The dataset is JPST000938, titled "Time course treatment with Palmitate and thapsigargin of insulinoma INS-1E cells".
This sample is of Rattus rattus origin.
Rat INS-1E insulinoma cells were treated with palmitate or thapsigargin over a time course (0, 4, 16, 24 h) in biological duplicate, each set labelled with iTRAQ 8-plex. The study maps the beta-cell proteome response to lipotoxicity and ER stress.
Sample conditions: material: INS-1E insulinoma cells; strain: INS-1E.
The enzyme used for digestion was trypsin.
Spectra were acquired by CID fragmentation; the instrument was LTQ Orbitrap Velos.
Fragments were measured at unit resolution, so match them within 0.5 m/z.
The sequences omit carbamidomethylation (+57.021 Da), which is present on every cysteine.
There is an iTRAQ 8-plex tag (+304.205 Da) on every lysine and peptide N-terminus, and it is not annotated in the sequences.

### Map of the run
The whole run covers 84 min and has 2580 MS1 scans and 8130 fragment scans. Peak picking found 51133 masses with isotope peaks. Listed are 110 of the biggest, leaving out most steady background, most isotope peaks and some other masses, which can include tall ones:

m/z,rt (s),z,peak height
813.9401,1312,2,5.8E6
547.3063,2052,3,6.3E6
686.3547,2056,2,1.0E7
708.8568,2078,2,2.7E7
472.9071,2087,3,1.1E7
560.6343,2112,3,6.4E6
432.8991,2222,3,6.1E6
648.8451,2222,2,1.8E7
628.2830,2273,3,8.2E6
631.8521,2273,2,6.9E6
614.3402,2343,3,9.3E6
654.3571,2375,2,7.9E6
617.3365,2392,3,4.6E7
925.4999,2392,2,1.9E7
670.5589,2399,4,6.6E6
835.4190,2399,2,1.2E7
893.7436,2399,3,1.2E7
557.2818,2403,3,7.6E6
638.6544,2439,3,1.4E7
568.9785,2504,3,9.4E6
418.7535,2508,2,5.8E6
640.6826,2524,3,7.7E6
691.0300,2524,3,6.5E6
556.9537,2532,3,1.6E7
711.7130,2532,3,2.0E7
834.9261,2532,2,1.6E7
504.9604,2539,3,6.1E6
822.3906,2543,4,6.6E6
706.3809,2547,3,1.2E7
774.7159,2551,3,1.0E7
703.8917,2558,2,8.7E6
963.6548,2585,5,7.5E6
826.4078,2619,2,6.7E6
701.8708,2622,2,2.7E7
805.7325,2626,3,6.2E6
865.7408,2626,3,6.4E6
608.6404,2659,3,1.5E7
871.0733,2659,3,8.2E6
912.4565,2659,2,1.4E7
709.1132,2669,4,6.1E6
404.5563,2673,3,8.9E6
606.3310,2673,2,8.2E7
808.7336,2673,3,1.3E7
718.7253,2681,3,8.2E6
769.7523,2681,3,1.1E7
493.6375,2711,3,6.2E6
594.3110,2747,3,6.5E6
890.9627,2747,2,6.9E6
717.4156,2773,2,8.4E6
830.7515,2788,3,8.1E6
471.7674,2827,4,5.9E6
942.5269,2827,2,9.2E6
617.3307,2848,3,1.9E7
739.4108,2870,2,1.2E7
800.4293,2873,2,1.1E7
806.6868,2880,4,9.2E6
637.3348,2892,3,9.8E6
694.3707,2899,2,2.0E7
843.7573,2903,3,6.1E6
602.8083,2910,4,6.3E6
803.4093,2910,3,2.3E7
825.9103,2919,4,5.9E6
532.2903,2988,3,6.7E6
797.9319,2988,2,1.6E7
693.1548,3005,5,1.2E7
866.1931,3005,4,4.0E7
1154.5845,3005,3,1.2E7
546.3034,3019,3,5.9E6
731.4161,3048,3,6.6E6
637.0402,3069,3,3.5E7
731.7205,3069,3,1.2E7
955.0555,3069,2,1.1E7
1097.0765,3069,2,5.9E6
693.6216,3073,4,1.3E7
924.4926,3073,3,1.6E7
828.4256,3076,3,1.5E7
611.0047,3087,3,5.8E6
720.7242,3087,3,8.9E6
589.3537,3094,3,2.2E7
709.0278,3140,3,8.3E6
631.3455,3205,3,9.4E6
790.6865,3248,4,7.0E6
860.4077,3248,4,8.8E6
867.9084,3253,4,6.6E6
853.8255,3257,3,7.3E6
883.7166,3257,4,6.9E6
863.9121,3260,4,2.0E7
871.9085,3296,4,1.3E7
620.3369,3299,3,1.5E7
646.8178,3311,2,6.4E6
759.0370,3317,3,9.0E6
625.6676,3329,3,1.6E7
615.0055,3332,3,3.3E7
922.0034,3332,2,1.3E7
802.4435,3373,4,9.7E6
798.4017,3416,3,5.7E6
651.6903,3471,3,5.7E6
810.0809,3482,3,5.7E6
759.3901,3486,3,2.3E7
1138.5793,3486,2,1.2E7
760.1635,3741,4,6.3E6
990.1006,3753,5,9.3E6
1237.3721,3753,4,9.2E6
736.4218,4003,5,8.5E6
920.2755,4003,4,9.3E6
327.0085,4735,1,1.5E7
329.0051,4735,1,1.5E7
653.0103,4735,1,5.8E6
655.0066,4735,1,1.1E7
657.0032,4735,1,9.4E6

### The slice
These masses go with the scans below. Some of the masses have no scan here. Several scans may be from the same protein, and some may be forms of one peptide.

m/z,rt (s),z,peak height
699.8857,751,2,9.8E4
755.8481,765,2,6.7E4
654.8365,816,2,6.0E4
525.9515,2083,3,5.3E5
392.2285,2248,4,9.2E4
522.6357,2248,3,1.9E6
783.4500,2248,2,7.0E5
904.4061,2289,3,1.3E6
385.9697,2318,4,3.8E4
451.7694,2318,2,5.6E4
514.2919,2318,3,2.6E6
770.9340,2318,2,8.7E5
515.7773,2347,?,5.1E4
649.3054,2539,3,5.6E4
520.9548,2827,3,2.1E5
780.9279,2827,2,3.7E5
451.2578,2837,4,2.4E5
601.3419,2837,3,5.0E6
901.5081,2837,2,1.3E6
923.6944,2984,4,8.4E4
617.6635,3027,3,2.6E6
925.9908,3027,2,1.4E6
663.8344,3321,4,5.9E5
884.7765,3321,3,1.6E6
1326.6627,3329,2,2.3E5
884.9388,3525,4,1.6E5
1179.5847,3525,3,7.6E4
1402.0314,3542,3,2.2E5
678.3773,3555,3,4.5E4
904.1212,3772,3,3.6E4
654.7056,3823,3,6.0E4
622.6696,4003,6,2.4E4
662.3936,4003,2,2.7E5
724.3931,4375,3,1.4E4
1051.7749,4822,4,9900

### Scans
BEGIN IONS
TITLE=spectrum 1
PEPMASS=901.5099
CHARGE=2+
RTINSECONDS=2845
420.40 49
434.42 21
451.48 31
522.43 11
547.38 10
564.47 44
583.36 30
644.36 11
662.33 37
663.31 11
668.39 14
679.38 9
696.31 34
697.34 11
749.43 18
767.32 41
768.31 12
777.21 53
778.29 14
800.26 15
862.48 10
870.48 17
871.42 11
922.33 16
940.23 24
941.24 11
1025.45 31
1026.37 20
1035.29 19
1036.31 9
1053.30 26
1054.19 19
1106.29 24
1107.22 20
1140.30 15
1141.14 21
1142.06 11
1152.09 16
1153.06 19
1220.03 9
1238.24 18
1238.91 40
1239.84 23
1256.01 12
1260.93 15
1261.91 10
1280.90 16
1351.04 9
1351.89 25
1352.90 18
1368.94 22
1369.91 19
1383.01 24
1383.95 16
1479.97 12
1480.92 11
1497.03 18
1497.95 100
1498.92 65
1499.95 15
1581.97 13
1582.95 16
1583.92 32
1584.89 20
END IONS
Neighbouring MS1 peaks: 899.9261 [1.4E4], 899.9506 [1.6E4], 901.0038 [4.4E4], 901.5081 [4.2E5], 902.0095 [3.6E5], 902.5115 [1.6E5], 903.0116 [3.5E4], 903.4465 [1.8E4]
Annotation: 451.48 [y1]; 522.43 [y2]; 862.48 [y5]; 1025.45 [y6]; 1368.94 [y9]; 547.38 [b2]; 662.33 [b3]; 777.21 [b4]; 1280.90 [b8]; 644.36 [b3-18]; 434.42 [b1 or y1-17]; 749.43 [y4 or a4]; 1351.89 [b9 or y9-17]; 663.31 [b3 13C]; 778.29 [b4 13C]; 1026.37 [y6 13C]; 1369.91 [y9 13C]
Top candidate: EIDDYIVQAK - 99%
Source protein: Receptor accessory protein 3 (Reep3, A0A8I5ZZG2, Rattus norvegicus)

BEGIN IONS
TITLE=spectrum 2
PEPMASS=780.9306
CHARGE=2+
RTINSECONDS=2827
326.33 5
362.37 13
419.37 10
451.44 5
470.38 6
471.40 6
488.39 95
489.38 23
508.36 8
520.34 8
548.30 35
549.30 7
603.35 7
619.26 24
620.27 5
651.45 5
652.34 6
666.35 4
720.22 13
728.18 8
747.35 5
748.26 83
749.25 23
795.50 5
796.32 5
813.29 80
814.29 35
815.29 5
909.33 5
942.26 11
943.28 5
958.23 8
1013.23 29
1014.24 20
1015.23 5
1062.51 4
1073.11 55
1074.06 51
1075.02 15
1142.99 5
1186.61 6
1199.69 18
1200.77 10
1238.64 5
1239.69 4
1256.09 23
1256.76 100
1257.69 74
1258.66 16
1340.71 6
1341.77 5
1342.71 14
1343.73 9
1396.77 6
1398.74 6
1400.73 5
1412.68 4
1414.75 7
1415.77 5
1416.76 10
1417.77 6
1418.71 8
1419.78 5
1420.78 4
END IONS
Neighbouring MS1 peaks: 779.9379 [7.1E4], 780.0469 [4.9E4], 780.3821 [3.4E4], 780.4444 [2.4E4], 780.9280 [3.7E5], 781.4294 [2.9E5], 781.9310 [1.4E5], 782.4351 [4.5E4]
Annotation: 488.39 [y4]; 603.35 [y5]; 813.29 [y7]; 942.26 [y8]; 1013.23 [y9]; 1199.69 [y11]; 362.37 [b1]; 419.37 [b2]; 548.30 [b3]; 619.26 [b4]; 748.26 [b5]; 1186.61 [b9]; 470.38 [y4-18]; 795.50 [y7-18]; 796.32 [y7-17]; 520.34 [a3]; 720.22 [a5]; 489.38 [y4 13C]; 549.30 [b3 13C]; 620.27 [b4 13C]; 749.25 [b5 13C]; 814.29 [y7 13C]; 943.28 [y8 13C]; 1014.24 [y9 13C]; 1200.77 [y11 13C]
Top candidate: GGEAEPLDLSLR - 99%
Source protein: Zinc finger protein 219 (Zfp219, A6KEF7, Rattus norvegicus)

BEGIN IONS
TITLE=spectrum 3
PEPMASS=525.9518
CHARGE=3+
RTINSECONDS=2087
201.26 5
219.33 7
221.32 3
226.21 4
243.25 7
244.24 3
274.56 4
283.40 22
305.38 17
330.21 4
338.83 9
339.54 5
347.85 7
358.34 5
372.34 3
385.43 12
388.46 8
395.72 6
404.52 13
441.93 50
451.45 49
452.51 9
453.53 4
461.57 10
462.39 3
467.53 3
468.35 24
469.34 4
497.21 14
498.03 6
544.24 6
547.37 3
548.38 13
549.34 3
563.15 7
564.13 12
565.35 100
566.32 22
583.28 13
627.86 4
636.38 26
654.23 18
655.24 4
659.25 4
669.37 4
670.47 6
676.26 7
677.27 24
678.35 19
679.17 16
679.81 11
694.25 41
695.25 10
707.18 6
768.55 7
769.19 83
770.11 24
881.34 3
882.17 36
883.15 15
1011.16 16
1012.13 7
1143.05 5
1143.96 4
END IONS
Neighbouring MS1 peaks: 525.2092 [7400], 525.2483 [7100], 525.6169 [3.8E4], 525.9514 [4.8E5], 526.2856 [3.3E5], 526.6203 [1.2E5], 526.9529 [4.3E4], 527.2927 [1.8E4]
Annotation: 451.45 [y1]; 226.21 [y1(2+)]; 565.35 [y2]; 283.40 [y2(2+)]; 694.25 [y3]; 347.85 [y3(2+)]; 404.52 [y4(2+)]; 461.57 [y5(2+)]; 468.35 [b1]; 583.28 [b2]; 654.23 [b3]; 769.19 [b4]; 385.43 [b4(2+)]; 882.17 [b5]; 441.93 [b5(2+)]; 1011.16 [b6]; 563.15 [b7(2+)]; 548.38 [y2-17]; 676.26 [y3-18]; 677.27 [y3-17]; 636.38 [b3-18]; 497.21 [y6(2+) or b6-18(2+)]; 452.51 [y1 13C]; 469.34 [b1 13C]; 549.34 [y2-17 13C]; 566.32 [y2 13C]; 655.24 [b3 13C]; 695.25 [y3 13C]; 770.11 [b4 13C]; 883.15 [b5 13C]; 1012.13 [b6 13C]
Top candidate: YDADLENK - 99%
Source protein: Transgelin-3 (Tagln3, P37805, Rattus norvegicus)

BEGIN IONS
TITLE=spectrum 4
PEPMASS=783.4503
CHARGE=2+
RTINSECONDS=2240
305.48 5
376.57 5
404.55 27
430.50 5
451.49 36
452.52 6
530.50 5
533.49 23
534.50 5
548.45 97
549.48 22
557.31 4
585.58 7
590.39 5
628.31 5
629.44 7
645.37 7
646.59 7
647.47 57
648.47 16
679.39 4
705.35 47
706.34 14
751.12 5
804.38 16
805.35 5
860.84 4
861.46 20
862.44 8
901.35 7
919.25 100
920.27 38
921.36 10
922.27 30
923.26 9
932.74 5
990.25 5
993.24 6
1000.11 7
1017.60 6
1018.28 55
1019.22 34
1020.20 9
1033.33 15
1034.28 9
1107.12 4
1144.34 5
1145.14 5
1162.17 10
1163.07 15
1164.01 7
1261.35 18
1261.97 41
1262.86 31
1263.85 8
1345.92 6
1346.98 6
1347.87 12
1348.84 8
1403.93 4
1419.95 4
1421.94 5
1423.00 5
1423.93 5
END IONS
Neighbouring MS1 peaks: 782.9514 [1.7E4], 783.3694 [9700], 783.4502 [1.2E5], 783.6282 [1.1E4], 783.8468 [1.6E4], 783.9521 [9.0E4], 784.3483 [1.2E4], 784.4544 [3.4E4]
Annotation: 451.49 [y1]; 548.45 [y2]; 647.47 [y3]; 861.46 [y5]; 1033.33 [y7]; 404.55 [b1]; 533.49 [b2]; 590.39 [b3]; 705.35 [b4]; 804.38 [b5]; 919.25 [b6]; 1018.28 [b7]; 629.44 [y3-18]; 901.35 [b6-18]; 452.52 [y1 13C]; 534.50 [b2 13C]; 549.48 [y2 13C]; 648.47 [y3 13C]; 706.34 [b4 13C]; 805.35 [b5 13C]; 862.44 [y5 13C]; 920.27 [b6 13C]; 1019.22 [b7 13C]; 1034.28 [y7 13C]
Top candidate: VEGDVDVPK - 99%
Source protein: Gasdermin A (Gsdma, D3ZA32, Rattus norvegicus)

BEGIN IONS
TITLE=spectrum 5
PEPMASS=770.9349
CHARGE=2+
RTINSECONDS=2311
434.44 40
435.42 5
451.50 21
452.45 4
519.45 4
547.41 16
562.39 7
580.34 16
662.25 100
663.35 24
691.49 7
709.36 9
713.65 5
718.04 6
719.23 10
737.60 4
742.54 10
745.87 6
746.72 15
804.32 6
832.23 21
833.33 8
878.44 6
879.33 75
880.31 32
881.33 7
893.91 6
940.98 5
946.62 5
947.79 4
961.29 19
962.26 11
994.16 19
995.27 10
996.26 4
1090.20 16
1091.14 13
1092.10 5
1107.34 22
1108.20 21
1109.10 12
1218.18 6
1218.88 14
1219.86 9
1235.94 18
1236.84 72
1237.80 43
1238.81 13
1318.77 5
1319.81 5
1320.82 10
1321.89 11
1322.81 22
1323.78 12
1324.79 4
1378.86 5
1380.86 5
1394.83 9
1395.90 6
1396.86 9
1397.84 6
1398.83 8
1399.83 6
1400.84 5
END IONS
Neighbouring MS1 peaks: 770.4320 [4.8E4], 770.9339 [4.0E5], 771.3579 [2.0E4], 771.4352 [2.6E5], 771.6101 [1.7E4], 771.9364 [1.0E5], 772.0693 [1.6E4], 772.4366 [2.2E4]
Annotation: 580.34 [y2]; 709.36 [y3]; 879.33 [y5]; 994.16 [y6]; 1107.34 [y7]; 547.41 [b2]; 662.25 [b3]; 719.23 [b4]; 832.23 [b5]; 961.29 [b6]; 1090.20 [b7]; 663.35 [b3 13C]; 833.33 [b5 13C]; 880.31 [y5 13C]; 962.26 [b6 13C]; 995.27 [y6 13C]; 1091.14 [b7 13C]
Top candidate: EIDGLEEK - 99%
Source protein: Coiled-coil domain-containing protein 167 (Ccdc167, A0ABK0M027, Rattus norvegicus)

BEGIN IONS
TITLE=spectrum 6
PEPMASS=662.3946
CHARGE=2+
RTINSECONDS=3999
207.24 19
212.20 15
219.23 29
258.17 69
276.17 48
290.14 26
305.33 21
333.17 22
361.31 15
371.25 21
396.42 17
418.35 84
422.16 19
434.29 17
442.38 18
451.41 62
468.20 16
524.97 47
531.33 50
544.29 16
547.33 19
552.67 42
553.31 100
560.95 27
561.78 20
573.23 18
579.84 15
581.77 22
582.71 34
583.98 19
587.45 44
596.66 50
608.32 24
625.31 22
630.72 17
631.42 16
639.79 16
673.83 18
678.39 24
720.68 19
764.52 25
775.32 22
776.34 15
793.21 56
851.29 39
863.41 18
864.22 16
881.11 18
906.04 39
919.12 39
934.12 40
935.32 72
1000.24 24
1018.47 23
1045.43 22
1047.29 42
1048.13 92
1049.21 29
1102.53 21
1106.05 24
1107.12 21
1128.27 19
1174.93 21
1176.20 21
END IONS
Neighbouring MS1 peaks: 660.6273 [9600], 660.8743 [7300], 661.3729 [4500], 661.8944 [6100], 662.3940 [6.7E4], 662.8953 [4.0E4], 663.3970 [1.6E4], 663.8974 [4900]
Annotation: 219.23 [y2]; 276.17 [y3]; 793.21 [y8]; 418.35 [b1]; 531.33 [b2]; 678.39 [b3]; 935.32 [b6]; 371.25 [y4-18]; 775.32 [y8-18]
Top candidate: ILFGEALGSL - 99%
Source protein: Phosphatidylserine decarboxylase proenzyme, mitochondrial (Pisd, D3ZAW2, Rattus norvegicus)

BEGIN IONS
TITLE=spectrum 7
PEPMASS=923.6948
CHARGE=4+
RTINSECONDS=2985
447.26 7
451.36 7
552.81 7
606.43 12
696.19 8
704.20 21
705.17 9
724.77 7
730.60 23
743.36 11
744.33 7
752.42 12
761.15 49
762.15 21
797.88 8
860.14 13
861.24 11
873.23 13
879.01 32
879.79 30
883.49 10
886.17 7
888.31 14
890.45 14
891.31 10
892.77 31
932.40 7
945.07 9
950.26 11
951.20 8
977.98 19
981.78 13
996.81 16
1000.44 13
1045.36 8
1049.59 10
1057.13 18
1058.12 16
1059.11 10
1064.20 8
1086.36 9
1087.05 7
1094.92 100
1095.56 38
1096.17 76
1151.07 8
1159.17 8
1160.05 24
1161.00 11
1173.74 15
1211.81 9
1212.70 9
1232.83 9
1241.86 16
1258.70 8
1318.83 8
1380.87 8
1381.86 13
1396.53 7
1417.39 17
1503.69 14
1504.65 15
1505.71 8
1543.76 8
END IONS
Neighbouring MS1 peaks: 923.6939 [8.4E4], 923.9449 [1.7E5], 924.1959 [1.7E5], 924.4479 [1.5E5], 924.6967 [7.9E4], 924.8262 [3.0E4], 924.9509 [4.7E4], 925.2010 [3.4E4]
Annotation: none
Top candidate: no confident match

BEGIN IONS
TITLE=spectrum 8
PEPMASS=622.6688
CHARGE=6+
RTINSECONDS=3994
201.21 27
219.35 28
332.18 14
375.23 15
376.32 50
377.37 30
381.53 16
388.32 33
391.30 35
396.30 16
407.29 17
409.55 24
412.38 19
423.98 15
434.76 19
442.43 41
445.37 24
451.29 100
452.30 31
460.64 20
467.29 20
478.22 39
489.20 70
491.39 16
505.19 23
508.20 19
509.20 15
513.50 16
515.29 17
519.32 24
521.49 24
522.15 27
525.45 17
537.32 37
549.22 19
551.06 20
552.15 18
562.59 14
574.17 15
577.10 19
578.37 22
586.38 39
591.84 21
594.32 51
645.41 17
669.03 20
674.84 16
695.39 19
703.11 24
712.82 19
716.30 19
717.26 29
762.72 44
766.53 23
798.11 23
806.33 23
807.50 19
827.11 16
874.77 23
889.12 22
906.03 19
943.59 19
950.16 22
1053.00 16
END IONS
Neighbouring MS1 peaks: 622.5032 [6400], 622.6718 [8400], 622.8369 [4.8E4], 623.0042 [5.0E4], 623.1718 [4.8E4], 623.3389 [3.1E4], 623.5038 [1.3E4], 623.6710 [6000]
Annotation: none
Top candidate: unidentified

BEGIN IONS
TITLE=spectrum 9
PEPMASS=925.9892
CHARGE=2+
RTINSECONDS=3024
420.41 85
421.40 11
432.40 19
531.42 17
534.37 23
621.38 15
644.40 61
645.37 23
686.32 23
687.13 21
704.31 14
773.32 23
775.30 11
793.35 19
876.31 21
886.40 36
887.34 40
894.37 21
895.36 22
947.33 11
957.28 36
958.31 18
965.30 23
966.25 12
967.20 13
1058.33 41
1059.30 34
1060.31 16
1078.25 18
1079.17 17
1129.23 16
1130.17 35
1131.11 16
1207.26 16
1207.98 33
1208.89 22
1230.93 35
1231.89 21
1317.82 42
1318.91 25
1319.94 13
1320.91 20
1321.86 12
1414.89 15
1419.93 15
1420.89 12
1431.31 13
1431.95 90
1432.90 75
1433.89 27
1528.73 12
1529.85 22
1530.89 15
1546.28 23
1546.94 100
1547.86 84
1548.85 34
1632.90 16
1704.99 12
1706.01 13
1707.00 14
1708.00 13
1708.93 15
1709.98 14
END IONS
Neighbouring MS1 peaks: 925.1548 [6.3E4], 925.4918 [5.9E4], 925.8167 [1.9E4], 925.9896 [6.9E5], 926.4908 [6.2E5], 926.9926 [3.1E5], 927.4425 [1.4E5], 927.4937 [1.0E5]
Annotation: 432.40 [y4]; 531.42 [y5]; 644.40 [y6]; 773.32 [y7]; 886.40 [y8]; 957.28 [y9]; 1058.33 [y10]; 1230.93 [y12]; 1317.82 [y13]; 1431.95 [y14]; 420.41 [b1]; 534.37 [b2]; 621.38 [b3]; 793.35 [b5]; 894.37 [b6]; 1320.91 [b10]; 1419.93 [b11]; 704.31 [b4-18]; 775.30 [b5-18]; 876.31 [b6-18]; 1529.85 [b13-18]; 421.40 [b1 13C]; 645.37 [y6 13C]; 958.31 [y9 13C]; 1059.30 [y10 13C]; 1231.89 [y12 13C]; 1318.91 [y13 13C]; 1321.86 [b10 13C]; 1420.89 [b11 13C]; 1432.90 [y14 13C]; 1530.89 [b13-18 13C]
Top candidate: DNSTATALELVAGER - 99%
Source protein: Structural maintenance of chromosomes protein (Smc2, D4A5Q2, Rattus norvegicus)

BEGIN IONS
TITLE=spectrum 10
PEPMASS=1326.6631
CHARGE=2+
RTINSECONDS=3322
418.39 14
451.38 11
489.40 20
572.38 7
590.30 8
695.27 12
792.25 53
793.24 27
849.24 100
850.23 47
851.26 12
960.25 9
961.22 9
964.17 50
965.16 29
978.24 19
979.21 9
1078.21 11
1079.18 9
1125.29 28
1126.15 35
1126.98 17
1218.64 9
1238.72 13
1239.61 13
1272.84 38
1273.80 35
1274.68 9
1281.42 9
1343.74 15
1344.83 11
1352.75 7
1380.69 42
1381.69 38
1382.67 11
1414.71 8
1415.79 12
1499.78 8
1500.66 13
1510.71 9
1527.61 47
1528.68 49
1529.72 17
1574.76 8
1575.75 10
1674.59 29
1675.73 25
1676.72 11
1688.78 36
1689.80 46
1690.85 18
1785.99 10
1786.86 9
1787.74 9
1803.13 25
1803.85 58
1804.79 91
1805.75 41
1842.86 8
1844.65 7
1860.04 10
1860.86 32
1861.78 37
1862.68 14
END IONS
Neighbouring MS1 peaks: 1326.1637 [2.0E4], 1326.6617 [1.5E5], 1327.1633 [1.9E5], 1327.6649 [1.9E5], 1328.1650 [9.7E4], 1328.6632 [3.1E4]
Annotation: 451.38 [y1]; 695.27 [y3]; 792.25 [y4]; 978.24 [y6]; 1272.84 [y8]; 1343.74 [y9]; 1414.71 [y10]; 1574.76 [y11]; 1688.78 [y12]; 1803.85 [y13]; 418.39 [b1]; 489.40 [b2]; 590.30 [b3]; 964.17 [b7]; 1238.72 [b9]; 1380.69 [b11]; 1527.61 [b12]; 1674.59 [b13]; 1860.86 [b15]; 572.38 [b3-18]; 1510.71 [b12-17]; 1842.86 [b15-18]; 1352.75 [a11]; 849.24 [b6 or y5]; 793.24 [y4 13C]; 965.16 [b7 13C]; 979.21 [y6 13C]; 1273.80 [y8 13C]; 1344.83 [y9 13C]; 1381.69 [b11 13C]; 1528.68 [b12 13C]; 1575.75 [y11 13C]; 1675.73 [b13 13C]; 1689.80 [y12 13C]; 1861.78 [b15 13C]
Top candidate: LATGSDDNCAAFFEGPPFK - 99%
Source protein: WD repeat-containing protein 1 (Wdr1, Q5RKI0, Rattus norvegicus)

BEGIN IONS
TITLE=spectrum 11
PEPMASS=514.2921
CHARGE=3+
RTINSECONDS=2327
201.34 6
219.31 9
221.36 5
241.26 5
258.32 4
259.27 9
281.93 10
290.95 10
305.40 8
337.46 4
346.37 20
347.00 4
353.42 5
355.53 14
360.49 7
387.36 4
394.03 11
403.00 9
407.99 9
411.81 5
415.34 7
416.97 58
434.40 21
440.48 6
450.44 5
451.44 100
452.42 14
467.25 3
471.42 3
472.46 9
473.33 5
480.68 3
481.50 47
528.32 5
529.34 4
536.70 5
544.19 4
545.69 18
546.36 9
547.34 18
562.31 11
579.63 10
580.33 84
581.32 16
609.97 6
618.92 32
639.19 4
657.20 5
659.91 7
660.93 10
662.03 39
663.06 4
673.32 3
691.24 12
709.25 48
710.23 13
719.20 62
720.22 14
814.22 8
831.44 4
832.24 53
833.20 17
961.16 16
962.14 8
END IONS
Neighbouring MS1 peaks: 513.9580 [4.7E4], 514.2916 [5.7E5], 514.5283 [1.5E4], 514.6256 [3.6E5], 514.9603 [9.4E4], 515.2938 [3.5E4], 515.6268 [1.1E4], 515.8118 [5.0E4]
Same neutral mass as scan 5, at another charge and at about the same time. Recurring here: that scan's b2, b3, b4, b5, y2 and y3.
Annotation: 451.44 [y1]; 580.33 [y2]; 709.25 [y3]; 411.81 [y4(2+)]; 547.34 [b2]; 662.03 [b3]; 719.20 [b4]; 832.24 [b5]; 416.97 [b5(2+)]; 481.50 [b6(2+)]; 562.31 [y2-18]; 452.42 [y1 13C]; 581.32 [y2 13C]; 663.06 [b3 13C]; 710.23 [y3 13C]; 720.22 [b4 13C]; 833.20 [b5 13C]
Top candidate: EIDGLEEK - 99%
Source protein: Coiled-coil domain-containing protein 167 (Ccdc167, A0ABK0M027, Rattus norvegicus)

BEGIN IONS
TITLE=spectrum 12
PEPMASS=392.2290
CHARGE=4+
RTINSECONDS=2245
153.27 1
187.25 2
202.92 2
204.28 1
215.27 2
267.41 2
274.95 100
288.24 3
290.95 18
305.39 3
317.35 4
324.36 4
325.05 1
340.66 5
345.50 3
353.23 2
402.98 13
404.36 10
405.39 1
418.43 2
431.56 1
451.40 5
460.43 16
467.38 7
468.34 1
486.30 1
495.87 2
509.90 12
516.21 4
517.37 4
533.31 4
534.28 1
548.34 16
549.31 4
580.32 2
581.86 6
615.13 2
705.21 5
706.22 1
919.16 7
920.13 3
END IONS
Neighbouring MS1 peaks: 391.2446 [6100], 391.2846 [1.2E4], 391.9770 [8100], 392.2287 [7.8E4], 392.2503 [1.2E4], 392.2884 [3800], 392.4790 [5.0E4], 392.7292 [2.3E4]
Same neutral mass as scan 4, at another charge and at about the same time. Recurring here: scan 4's b1, b2, b4 and y2.
Annotation: 548.34 [y2]; 274.95 [y2(2+)]; 324.36 [y3(2+)]; 581.86 [y8(2+)]; 404.36 [b1]; 533.31 [b2]; 705.21 [b4]; 402.98 [b5(2+)]; 460.43 [b6(2+)]; 509.90 [b7(2+)]; 405.39 [b1 13C]; 534.28 [b2 13C]; 706.22 [b4 13C]
Top candidate: VEGDVDVPK - 99%
Source protein: Gasdermin A (Gsdma, D3ZA32, Rattus norvegicus)

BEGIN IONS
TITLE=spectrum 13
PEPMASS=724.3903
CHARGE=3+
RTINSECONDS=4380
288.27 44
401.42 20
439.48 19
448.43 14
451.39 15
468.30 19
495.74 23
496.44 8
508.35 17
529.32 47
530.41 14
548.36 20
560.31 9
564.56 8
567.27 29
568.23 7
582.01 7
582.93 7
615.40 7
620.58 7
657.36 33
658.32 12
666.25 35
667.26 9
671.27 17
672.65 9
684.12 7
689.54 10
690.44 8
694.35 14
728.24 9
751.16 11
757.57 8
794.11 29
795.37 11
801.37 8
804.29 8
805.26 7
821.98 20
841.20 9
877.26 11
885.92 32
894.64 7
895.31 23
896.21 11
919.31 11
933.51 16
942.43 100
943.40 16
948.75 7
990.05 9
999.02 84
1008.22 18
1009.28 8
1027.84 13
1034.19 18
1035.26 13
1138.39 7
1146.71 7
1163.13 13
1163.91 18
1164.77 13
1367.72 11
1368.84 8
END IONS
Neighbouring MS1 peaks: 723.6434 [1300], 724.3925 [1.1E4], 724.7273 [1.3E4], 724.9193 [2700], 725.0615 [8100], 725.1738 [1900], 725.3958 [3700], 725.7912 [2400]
Annotation: 288.27 [y2]; 401.42 [y3]; 529.32 [y4]; 657.36 [y5]; 804.29 [y6]; 919.31 [y7]; 689.54 [y11(2+)]; 468.30 [b1]; 567.27 [b2]; 666.25 [b3]; 895.31 [b5]; 448.43 [b5(2+)]; 1367.72 [b9]; 821.98 [b11(2+)]; 885.92 [b12(2+)]; 942.43 [b13(2+)]; 999.02 [b14(2+)]; 451.39 [y7-18(2+)]; 560.31 [b7-18(2+)]; 933.51 [b13-18(2+)]; 990.05 [b14-18(2+)]; 530.41 [y4 13C]; 568.23 [b2 13C]; 658.32 [y5 13C]; 667.26 [b3 13C]; 896.21 [b5 13C]; 1368.84 [b9 13C]
Top candidate: YVVQTLEDDFQQILR - 99%
Source protein: SUMO-interacting motif-containing protein 1 (Simc1, F1LWT0, Rattus norvegicus)

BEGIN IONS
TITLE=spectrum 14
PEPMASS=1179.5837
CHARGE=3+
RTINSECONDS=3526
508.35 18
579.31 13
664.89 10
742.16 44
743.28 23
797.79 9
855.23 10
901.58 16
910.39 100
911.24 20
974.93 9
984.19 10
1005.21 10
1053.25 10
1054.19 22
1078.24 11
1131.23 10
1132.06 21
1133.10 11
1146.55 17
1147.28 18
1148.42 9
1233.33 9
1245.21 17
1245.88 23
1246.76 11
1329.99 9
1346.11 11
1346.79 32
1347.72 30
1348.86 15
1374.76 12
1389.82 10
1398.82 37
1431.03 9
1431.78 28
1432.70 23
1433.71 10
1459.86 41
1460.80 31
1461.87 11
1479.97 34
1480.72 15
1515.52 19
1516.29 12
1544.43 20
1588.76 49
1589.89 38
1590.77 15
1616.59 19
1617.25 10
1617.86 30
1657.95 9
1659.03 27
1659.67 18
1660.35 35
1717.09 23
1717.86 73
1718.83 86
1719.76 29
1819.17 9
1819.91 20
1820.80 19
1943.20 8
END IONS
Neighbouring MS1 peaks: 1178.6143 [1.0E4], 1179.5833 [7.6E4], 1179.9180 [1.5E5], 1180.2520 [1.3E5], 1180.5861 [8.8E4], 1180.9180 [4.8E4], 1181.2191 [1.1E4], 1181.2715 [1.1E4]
Annotation: 508.35 [y2]; 579.31 [y3]; 742.16 [y4]; 1245.88 [y8]; 1374.76 [y9]; 1431.78 [y10]; 1819.91 [y13]; 910.39 [y13(2+)]; 974.93 [y14(2+)]; 1346.79 [b8]; 1459.86 [b9]; 1588.76 [b10]; 1717.86 [b11]; 1943.20 [b13]; 1146.55 [b16(2+)]; 1479.97 [b21(2+)]; 1515.52 [b22(2+)]; 901.58 [y13-18(2+)]; 743.28 [y4 13C]; 1246.76 [y8 13C]; 1347.72 [b8 13C]; 1432.70 [y10 13C]; 1460.80 [b9 13C]; 1589.89 [b10 13C]; 1718.83 [b11 13C]; 1820.80 [y13 13C]
Top candidate: LM[+15.9949]FEYQTLLEEPQYGENM[+15.9949]EIYAGK - 99%
Source protein: BRISC and BRCA1-A complex member 2 (Babam2, Q6P7Q1, Rattus norvegicus)

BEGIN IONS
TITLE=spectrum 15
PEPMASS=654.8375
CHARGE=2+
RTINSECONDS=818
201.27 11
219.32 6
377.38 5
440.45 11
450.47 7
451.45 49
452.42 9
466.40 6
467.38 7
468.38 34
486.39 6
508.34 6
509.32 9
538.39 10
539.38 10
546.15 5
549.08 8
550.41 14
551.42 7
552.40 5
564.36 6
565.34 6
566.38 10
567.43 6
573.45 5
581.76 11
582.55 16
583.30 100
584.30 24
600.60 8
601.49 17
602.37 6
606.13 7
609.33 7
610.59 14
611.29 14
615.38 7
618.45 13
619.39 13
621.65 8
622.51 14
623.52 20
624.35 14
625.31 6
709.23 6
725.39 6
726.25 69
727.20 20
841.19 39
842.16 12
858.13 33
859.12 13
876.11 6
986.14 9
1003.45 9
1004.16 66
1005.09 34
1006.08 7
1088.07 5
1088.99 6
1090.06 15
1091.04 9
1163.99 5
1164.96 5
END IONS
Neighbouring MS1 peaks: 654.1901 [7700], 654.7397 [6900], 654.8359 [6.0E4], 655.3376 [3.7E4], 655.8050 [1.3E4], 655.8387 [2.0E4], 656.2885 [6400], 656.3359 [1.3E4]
Annotation: none
Top candidate: no reliable match

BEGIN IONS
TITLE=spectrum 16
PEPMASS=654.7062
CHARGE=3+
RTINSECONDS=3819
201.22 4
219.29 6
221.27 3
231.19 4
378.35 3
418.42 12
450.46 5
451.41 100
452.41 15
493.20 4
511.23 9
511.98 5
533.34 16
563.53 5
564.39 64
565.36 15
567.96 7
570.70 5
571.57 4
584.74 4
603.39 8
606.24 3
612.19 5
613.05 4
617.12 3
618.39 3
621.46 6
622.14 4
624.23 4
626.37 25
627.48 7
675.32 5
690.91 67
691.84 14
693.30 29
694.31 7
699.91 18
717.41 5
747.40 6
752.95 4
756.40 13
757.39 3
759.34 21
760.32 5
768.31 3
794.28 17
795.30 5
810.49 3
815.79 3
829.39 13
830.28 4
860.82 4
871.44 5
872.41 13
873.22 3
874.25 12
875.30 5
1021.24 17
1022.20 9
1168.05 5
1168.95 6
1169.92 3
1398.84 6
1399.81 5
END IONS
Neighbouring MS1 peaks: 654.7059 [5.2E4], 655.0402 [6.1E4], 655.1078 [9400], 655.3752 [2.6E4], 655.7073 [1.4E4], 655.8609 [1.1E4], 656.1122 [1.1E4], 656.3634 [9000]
Annotation: 451.41 [y1]; 564.39 [y2]; 693.30 [y3]; 794.28 [y4]; 533.34 [b2]; 759.34 [b4]; 874.25 [b5]; 1021.24 [b6]; 511.23 [b6(2+)]; 584.74 [b7(2+)]; 699.91 [b9(2+)]; 756.40 [b10(2+)]; 675.32 [y3-18]; 626.37 [b8-18(2+)]; 690.91 [b9-18(2+)]; 747.40 [b10-18(2+)]; 618.39 [a3]; 452.41 [y1 13C]; 565.36 [y2 13C]; 694.31 [y3 13C]; 760.32 [b4 13C]; 795.30 [y4 13C]; 875.30 [b5 13C]; 1022.20 [b6 13C]
Top candidate: LDILDM[+15.9949]FTEIK - 99%
Source protein: Adenylosuccinate synthetase isozyme 2 (Adss2, A6JGD7, Rattus norvegicus)

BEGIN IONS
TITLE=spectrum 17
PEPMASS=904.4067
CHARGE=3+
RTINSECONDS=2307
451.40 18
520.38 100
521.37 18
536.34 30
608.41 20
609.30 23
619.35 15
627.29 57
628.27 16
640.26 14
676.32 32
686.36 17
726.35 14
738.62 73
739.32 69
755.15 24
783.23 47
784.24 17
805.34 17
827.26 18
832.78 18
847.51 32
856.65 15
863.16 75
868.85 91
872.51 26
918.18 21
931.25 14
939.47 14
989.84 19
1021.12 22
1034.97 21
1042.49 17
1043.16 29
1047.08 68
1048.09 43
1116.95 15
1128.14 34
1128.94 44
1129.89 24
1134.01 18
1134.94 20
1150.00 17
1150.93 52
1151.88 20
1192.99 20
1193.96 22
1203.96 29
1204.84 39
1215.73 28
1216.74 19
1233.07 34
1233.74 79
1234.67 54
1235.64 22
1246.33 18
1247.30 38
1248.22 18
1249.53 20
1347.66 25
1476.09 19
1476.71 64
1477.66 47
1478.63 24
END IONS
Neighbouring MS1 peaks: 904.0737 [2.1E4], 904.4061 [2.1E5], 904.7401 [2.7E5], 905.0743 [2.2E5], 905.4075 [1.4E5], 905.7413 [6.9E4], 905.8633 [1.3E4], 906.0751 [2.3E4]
Annotation: none
Top candidate: no peptide assigned

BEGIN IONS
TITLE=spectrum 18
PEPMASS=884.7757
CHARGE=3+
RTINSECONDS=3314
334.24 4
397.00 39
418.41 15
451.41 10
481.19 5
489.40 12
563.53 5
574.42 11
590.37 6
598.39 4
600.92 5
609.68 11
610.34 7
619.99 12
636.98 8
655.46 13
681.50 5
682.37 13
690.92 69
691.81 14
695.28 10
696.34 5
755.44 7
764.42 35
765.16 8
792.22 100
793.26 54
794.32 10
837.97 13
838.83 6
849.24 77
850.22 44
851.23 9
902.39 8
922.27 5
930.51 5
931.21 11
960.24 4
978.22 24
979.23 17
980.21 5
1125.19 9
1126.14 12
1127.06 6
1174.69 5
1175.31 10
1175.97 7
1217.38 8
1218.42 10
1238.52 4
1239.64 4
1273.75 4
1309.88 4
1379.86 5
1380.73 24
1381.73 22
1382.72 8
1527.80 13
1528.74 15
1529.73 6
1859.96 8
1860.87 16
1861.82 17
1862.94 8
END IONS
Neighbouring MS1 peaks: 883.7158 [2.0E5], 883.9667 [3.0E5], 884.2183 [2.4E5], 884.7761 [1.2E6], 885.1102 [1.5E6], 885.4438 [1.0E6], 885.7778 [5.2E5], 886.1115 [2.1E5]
The same neutral mass as scan 10, at another charge and at about the same time. Recurring here: scan 10's b3, b9, b11, b12, b15, y1, y3 and y4.
Annotation: 451.41 [y1]; 598.39 [y2]; 695.28 [y3]; 792.22 [y4]; 397.00 [y4(2+)]; 563.53 [y7(2+)]; 636.98 [y8(2+)]; 960.24 [y14(2+)]; 418.41 [b1]; 489.40 [b2]; 590.37 [b3]; 1238.52 [b9]; 619.99 [b9(2+)]; 1309.88 [b10]; 655.46 [b10(2+)]; 1380.73 [b11]; 690.92 [b11(2+)]; 1527.80 [b12]; 764.42 [b12(2+)]; 837.97 [b13(2+)]; 1860.87 [b15]; 931.21 [b15(2+)]; 755.44 [b12-18(2+)]; 849.24 [y5 or b6]; 902.39 [b14(2+) or y13(2+)]; 696.34 [y3 13C]; 793.26 [y4 13C]; 1239.64 [b9 13C]; 1381.73 [b11 13C]; 1861.82 [b15 13C]
Top candidate: LATGSDDNCAAFFEGPPFK - 99%
Source protein: WD repeat-containing protein 1 (Wdr1, Q5RKI0, Rattus norvegicus)

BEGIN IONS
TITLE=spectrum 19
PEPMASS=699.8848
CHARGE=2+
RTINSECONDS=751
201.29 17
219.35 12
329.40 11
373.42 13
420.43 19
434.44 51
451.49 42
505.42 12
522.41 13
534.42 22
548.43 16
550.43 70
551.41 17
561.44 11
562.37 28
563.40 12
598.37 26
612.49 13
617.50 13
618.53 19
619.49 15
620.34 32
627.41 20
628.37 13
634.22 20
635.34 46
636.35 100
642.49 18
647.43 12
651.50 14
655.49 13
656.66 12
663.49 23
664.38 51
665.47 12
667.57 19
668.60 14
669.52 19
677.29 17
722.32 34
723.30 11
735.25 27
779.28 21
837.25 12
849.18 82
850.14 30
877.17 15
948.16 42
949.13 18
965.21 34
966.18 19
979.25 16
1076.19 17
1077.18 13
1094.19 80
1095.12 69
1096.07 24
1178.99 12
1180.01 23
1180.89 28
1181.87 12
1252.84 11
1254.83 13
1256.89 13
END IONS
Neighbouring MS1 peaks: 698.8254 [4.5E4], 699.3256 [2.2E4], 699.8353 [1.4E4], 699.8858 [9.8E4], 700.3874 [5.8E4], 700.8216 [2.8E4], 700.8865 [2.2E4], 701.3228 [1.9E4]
Annotation: 451.49 [y1]; 522.41 [y2]; 664.38 [y4]; 779.28 [y5]; 965.21 [y7]; 434.44 [b1]; 505.42 [b2]; 620.34 [b3]; 735.25 [b4]; 877.17 [b6]; 948.16 [b7]; 647.43 [y4-17]; 665.47 [y4 13C]; 949.13 [b7 13C]; 966.18 [y7 13C]
Top candidate: EADDAAAK - 95%
Source protein: Structural maintenance of chromosomes protein (Smc2, D4A5Q2, Rattus norvegicus)

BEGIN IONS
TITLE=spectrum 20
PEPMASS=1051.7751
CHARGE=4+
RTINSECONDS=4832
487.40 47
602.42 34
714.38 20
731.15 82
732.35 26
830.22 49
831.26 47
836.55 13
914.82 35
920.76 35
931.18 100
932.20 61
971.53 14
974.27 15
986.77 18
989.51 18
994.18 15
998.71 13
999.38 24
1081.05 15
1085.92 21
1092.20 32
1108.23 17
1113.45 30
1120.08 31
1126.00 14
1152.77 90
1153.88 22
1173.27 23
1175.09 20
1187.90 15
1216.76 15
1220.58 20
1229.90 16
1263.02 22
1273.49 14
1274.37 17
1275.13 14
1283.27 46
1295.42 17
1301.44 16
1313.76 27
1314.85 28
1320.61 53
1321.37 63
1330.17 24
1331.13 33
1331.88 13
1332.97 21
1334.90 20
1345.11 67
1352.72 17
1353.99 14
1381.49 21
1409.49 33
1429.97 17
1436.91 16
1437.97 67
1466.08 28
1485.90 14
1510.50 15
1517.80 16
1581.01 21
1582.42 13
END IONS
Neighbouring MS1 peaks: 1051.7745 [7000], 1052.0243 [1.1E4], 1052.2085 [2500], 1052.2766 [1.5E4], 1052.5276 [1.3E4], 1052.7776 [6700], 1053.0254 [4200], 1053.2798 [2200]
Annotation: none
Top candidate: no peptide assigned

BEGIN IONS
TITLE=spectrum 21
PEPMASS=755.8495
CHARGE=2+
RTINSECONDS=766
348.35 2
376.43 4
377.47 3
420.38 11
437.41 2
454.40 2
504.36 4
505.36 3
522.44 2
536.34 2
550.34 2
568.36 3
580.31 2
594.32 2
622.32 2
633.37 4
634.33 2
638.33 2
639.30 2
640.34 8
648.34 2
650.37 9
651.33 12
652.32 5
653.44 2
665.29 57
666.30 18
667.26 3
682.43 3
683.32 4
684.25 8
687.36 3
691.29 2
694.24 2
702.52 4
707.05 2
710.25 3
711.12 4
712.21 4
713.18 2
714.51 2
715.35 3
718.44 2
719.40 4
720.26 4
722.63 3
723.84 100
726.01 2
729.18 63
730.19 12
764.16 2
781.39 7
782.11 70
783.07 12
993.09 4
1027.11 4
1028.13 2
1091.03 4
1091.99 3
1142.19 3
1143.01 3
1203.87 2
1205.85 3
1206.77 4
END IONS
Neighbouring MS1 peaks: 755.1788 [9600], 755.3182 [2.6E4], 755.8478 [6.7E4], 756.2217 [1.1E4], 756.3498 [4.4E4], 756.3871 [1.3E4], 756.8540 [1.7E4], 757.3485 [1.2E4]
Annotation: 729.18 [y6]; 420.38 [b1]; 782.11 [b4]; 764.16 [b4-18]; 730.19 [y6 13C]; 783.07 [b4 13C]
Top candidate: DCSDPNPM[+15.9949]VR - 95%
Source protein: AP complex subunit beta (Ap4b1, A0A8I6A896, Rattus norvegicus)

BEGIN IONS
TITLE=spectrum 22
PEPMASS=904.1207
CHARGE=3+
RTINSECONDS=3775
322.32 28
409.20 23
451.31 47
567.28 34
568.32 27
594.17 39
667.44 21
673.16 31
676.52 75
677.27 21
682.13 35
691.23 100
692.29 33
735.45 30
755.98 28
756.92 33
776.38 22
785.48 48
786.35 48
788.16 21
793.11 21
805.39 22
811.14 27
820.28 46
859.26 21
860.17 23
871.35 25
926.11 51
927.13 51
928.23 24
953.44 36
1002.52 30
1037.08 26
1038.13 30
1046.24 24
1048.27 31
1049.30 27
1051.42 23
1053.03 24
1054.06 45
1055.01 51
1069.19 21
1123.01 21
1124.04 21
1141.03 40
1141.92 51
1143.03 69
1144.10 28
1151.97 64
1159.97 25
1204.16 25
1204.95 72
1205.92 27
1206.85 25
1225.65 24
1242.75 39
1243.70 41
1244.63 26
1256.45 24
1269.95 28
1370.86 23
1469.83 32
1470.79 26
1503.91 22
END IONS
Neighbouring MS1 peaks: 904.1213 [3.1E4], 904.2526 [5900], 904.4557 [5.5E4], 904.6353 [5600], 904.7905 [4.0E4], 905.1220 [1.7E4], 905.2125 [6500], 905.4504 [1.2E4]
Annotation: 409.20 [y3]; 567.28 [y5]; 682.13 [y6]; 811.14 [y7]; 926.11 [y8]; 1054.06 [y9]; 1141.03 [y10]; 1159.97 [y21(2+)]; 691.23 [b4]; 1048.27 [b7]; 785.48 [b12(2+)]; 1151.97 [b19(2+)]; 793.11 [y7-18]; 776.38 [b12-18(2+)]; 788.16 [y14(2+) or b5]; 692.29 [b4 13C]
Top candidate: SVSLPIFSSFVTSQDEN[+0.9840]SASFR - 98%
Source protein: Ribosomal L1 domain-containing protein 1 (Rsl1d1, A0A0G2JY68, Rattus norvegicus)

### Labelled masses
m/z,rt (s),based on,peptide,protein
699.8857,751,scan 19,EADDAAAK,Smc2
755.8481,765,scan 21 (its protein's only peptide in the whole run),DCSDPNPM[+15.9949]VR,Ap4b1 (rests on one peptide)
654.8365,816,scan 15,unknown,-
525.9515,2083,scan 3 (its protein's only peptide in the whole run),YDADLENK,Tagln3 (rests on one peptide)
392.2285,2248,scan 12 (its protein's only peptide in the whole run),VEGDVDVPK,Gsdma (rests on one peptide)
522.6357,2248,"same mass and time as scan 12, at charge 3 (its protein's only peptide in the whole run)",VEGDVDVPK,Gsdma (rests on one peptide)
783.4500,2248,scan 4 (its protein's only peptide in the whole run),VEGDVDVPK,Gsdma (rests on one peptide)
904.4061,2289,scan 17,unknown,-
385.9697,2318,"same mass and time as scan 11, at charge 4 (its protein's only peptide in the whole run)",EIDGLEEK,Ccdc167 (rests on one peptide)
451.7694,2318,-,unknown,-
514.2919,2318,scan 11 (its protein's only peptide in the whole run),EIDGLEEK,Ccdc167 (rests on one peptide)
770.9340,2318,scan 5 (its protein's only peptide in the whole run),EIDGLEEK,Ccdc167 (rests on one peptide)
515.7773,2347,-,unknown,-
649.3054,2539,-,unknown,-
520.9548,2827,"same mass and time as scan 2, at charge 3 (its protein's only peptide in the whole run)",GGEAEPLDLSLR,Zfp219 (rests on one peptide)
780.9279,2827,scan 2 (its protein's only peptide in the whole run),GGEAEPLDLSLR,Zfp219 (rests on one peptide)
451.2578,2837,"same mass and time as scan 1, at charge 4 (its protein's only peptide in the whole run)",EIDDYIVQAK,Reep3 (rests on one peptide)
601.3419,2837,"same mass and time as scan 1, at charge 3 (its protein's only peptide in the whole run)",EIDDYIVQAK,Reep3 (rests on one peptide)
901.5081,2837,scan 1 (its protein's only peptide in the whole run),EIDDYIVQAK,Reep3 (rests on one peptide)
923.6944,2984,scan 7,unknown,-
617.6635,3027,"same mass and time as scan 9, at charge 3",DNSTATALELVAGER,Smc2
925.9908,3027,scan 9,DNSTATALELVAGER,Smc2
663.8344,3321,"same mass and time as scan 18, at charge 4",LATGSDDNCAAFFEGPPFK,Wdr1
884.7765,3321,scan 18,LATGSDDNCAAFFEGPPFK,Wdr1
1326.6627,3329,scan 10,LATGSDDNCAAFFEGPPFK,Wdr1
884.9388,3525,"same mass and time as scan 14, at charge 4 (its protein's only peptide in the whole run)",LM[+15.9949]FEYQTLLEEPQYGENM[+15.9949]EIYAGK,Babam2 (rests on one peptide)
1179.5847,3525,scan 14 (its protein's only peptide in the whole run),LM[+15.9949]FEYQTLLEEPQYGENM[+15.9949]EIYAGK,Babam2 (rests on one peptide)
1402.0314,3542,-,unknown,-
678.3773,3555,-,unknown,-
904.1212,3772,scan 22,SVSLPIFSSFVTSQDEN[+0.9840]SASFR,Rsl1d1
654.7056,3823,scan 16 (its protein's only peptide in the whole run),LDILDM[+15.9949]FTEIK,Adss2 (rests on one peptide)
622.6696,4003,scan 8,unknown,-
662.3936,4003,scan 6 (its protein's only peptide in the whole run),ILFGEALGSL,Pisd (rests on one peptide)
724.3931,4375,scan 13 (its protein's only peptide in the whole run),YVVQTLEDDFQQILR,Simc1 (rests on one peptide)
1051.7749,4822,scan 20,unknown,-

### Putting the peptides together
- Scans 9 and 19: 2 peptides of Structural maintenance of chromosomes protein (Smc2, D4A5Q2, Rattus norvegicus). These scans cover residues 534-548 and 923-930 of its 1191 residues.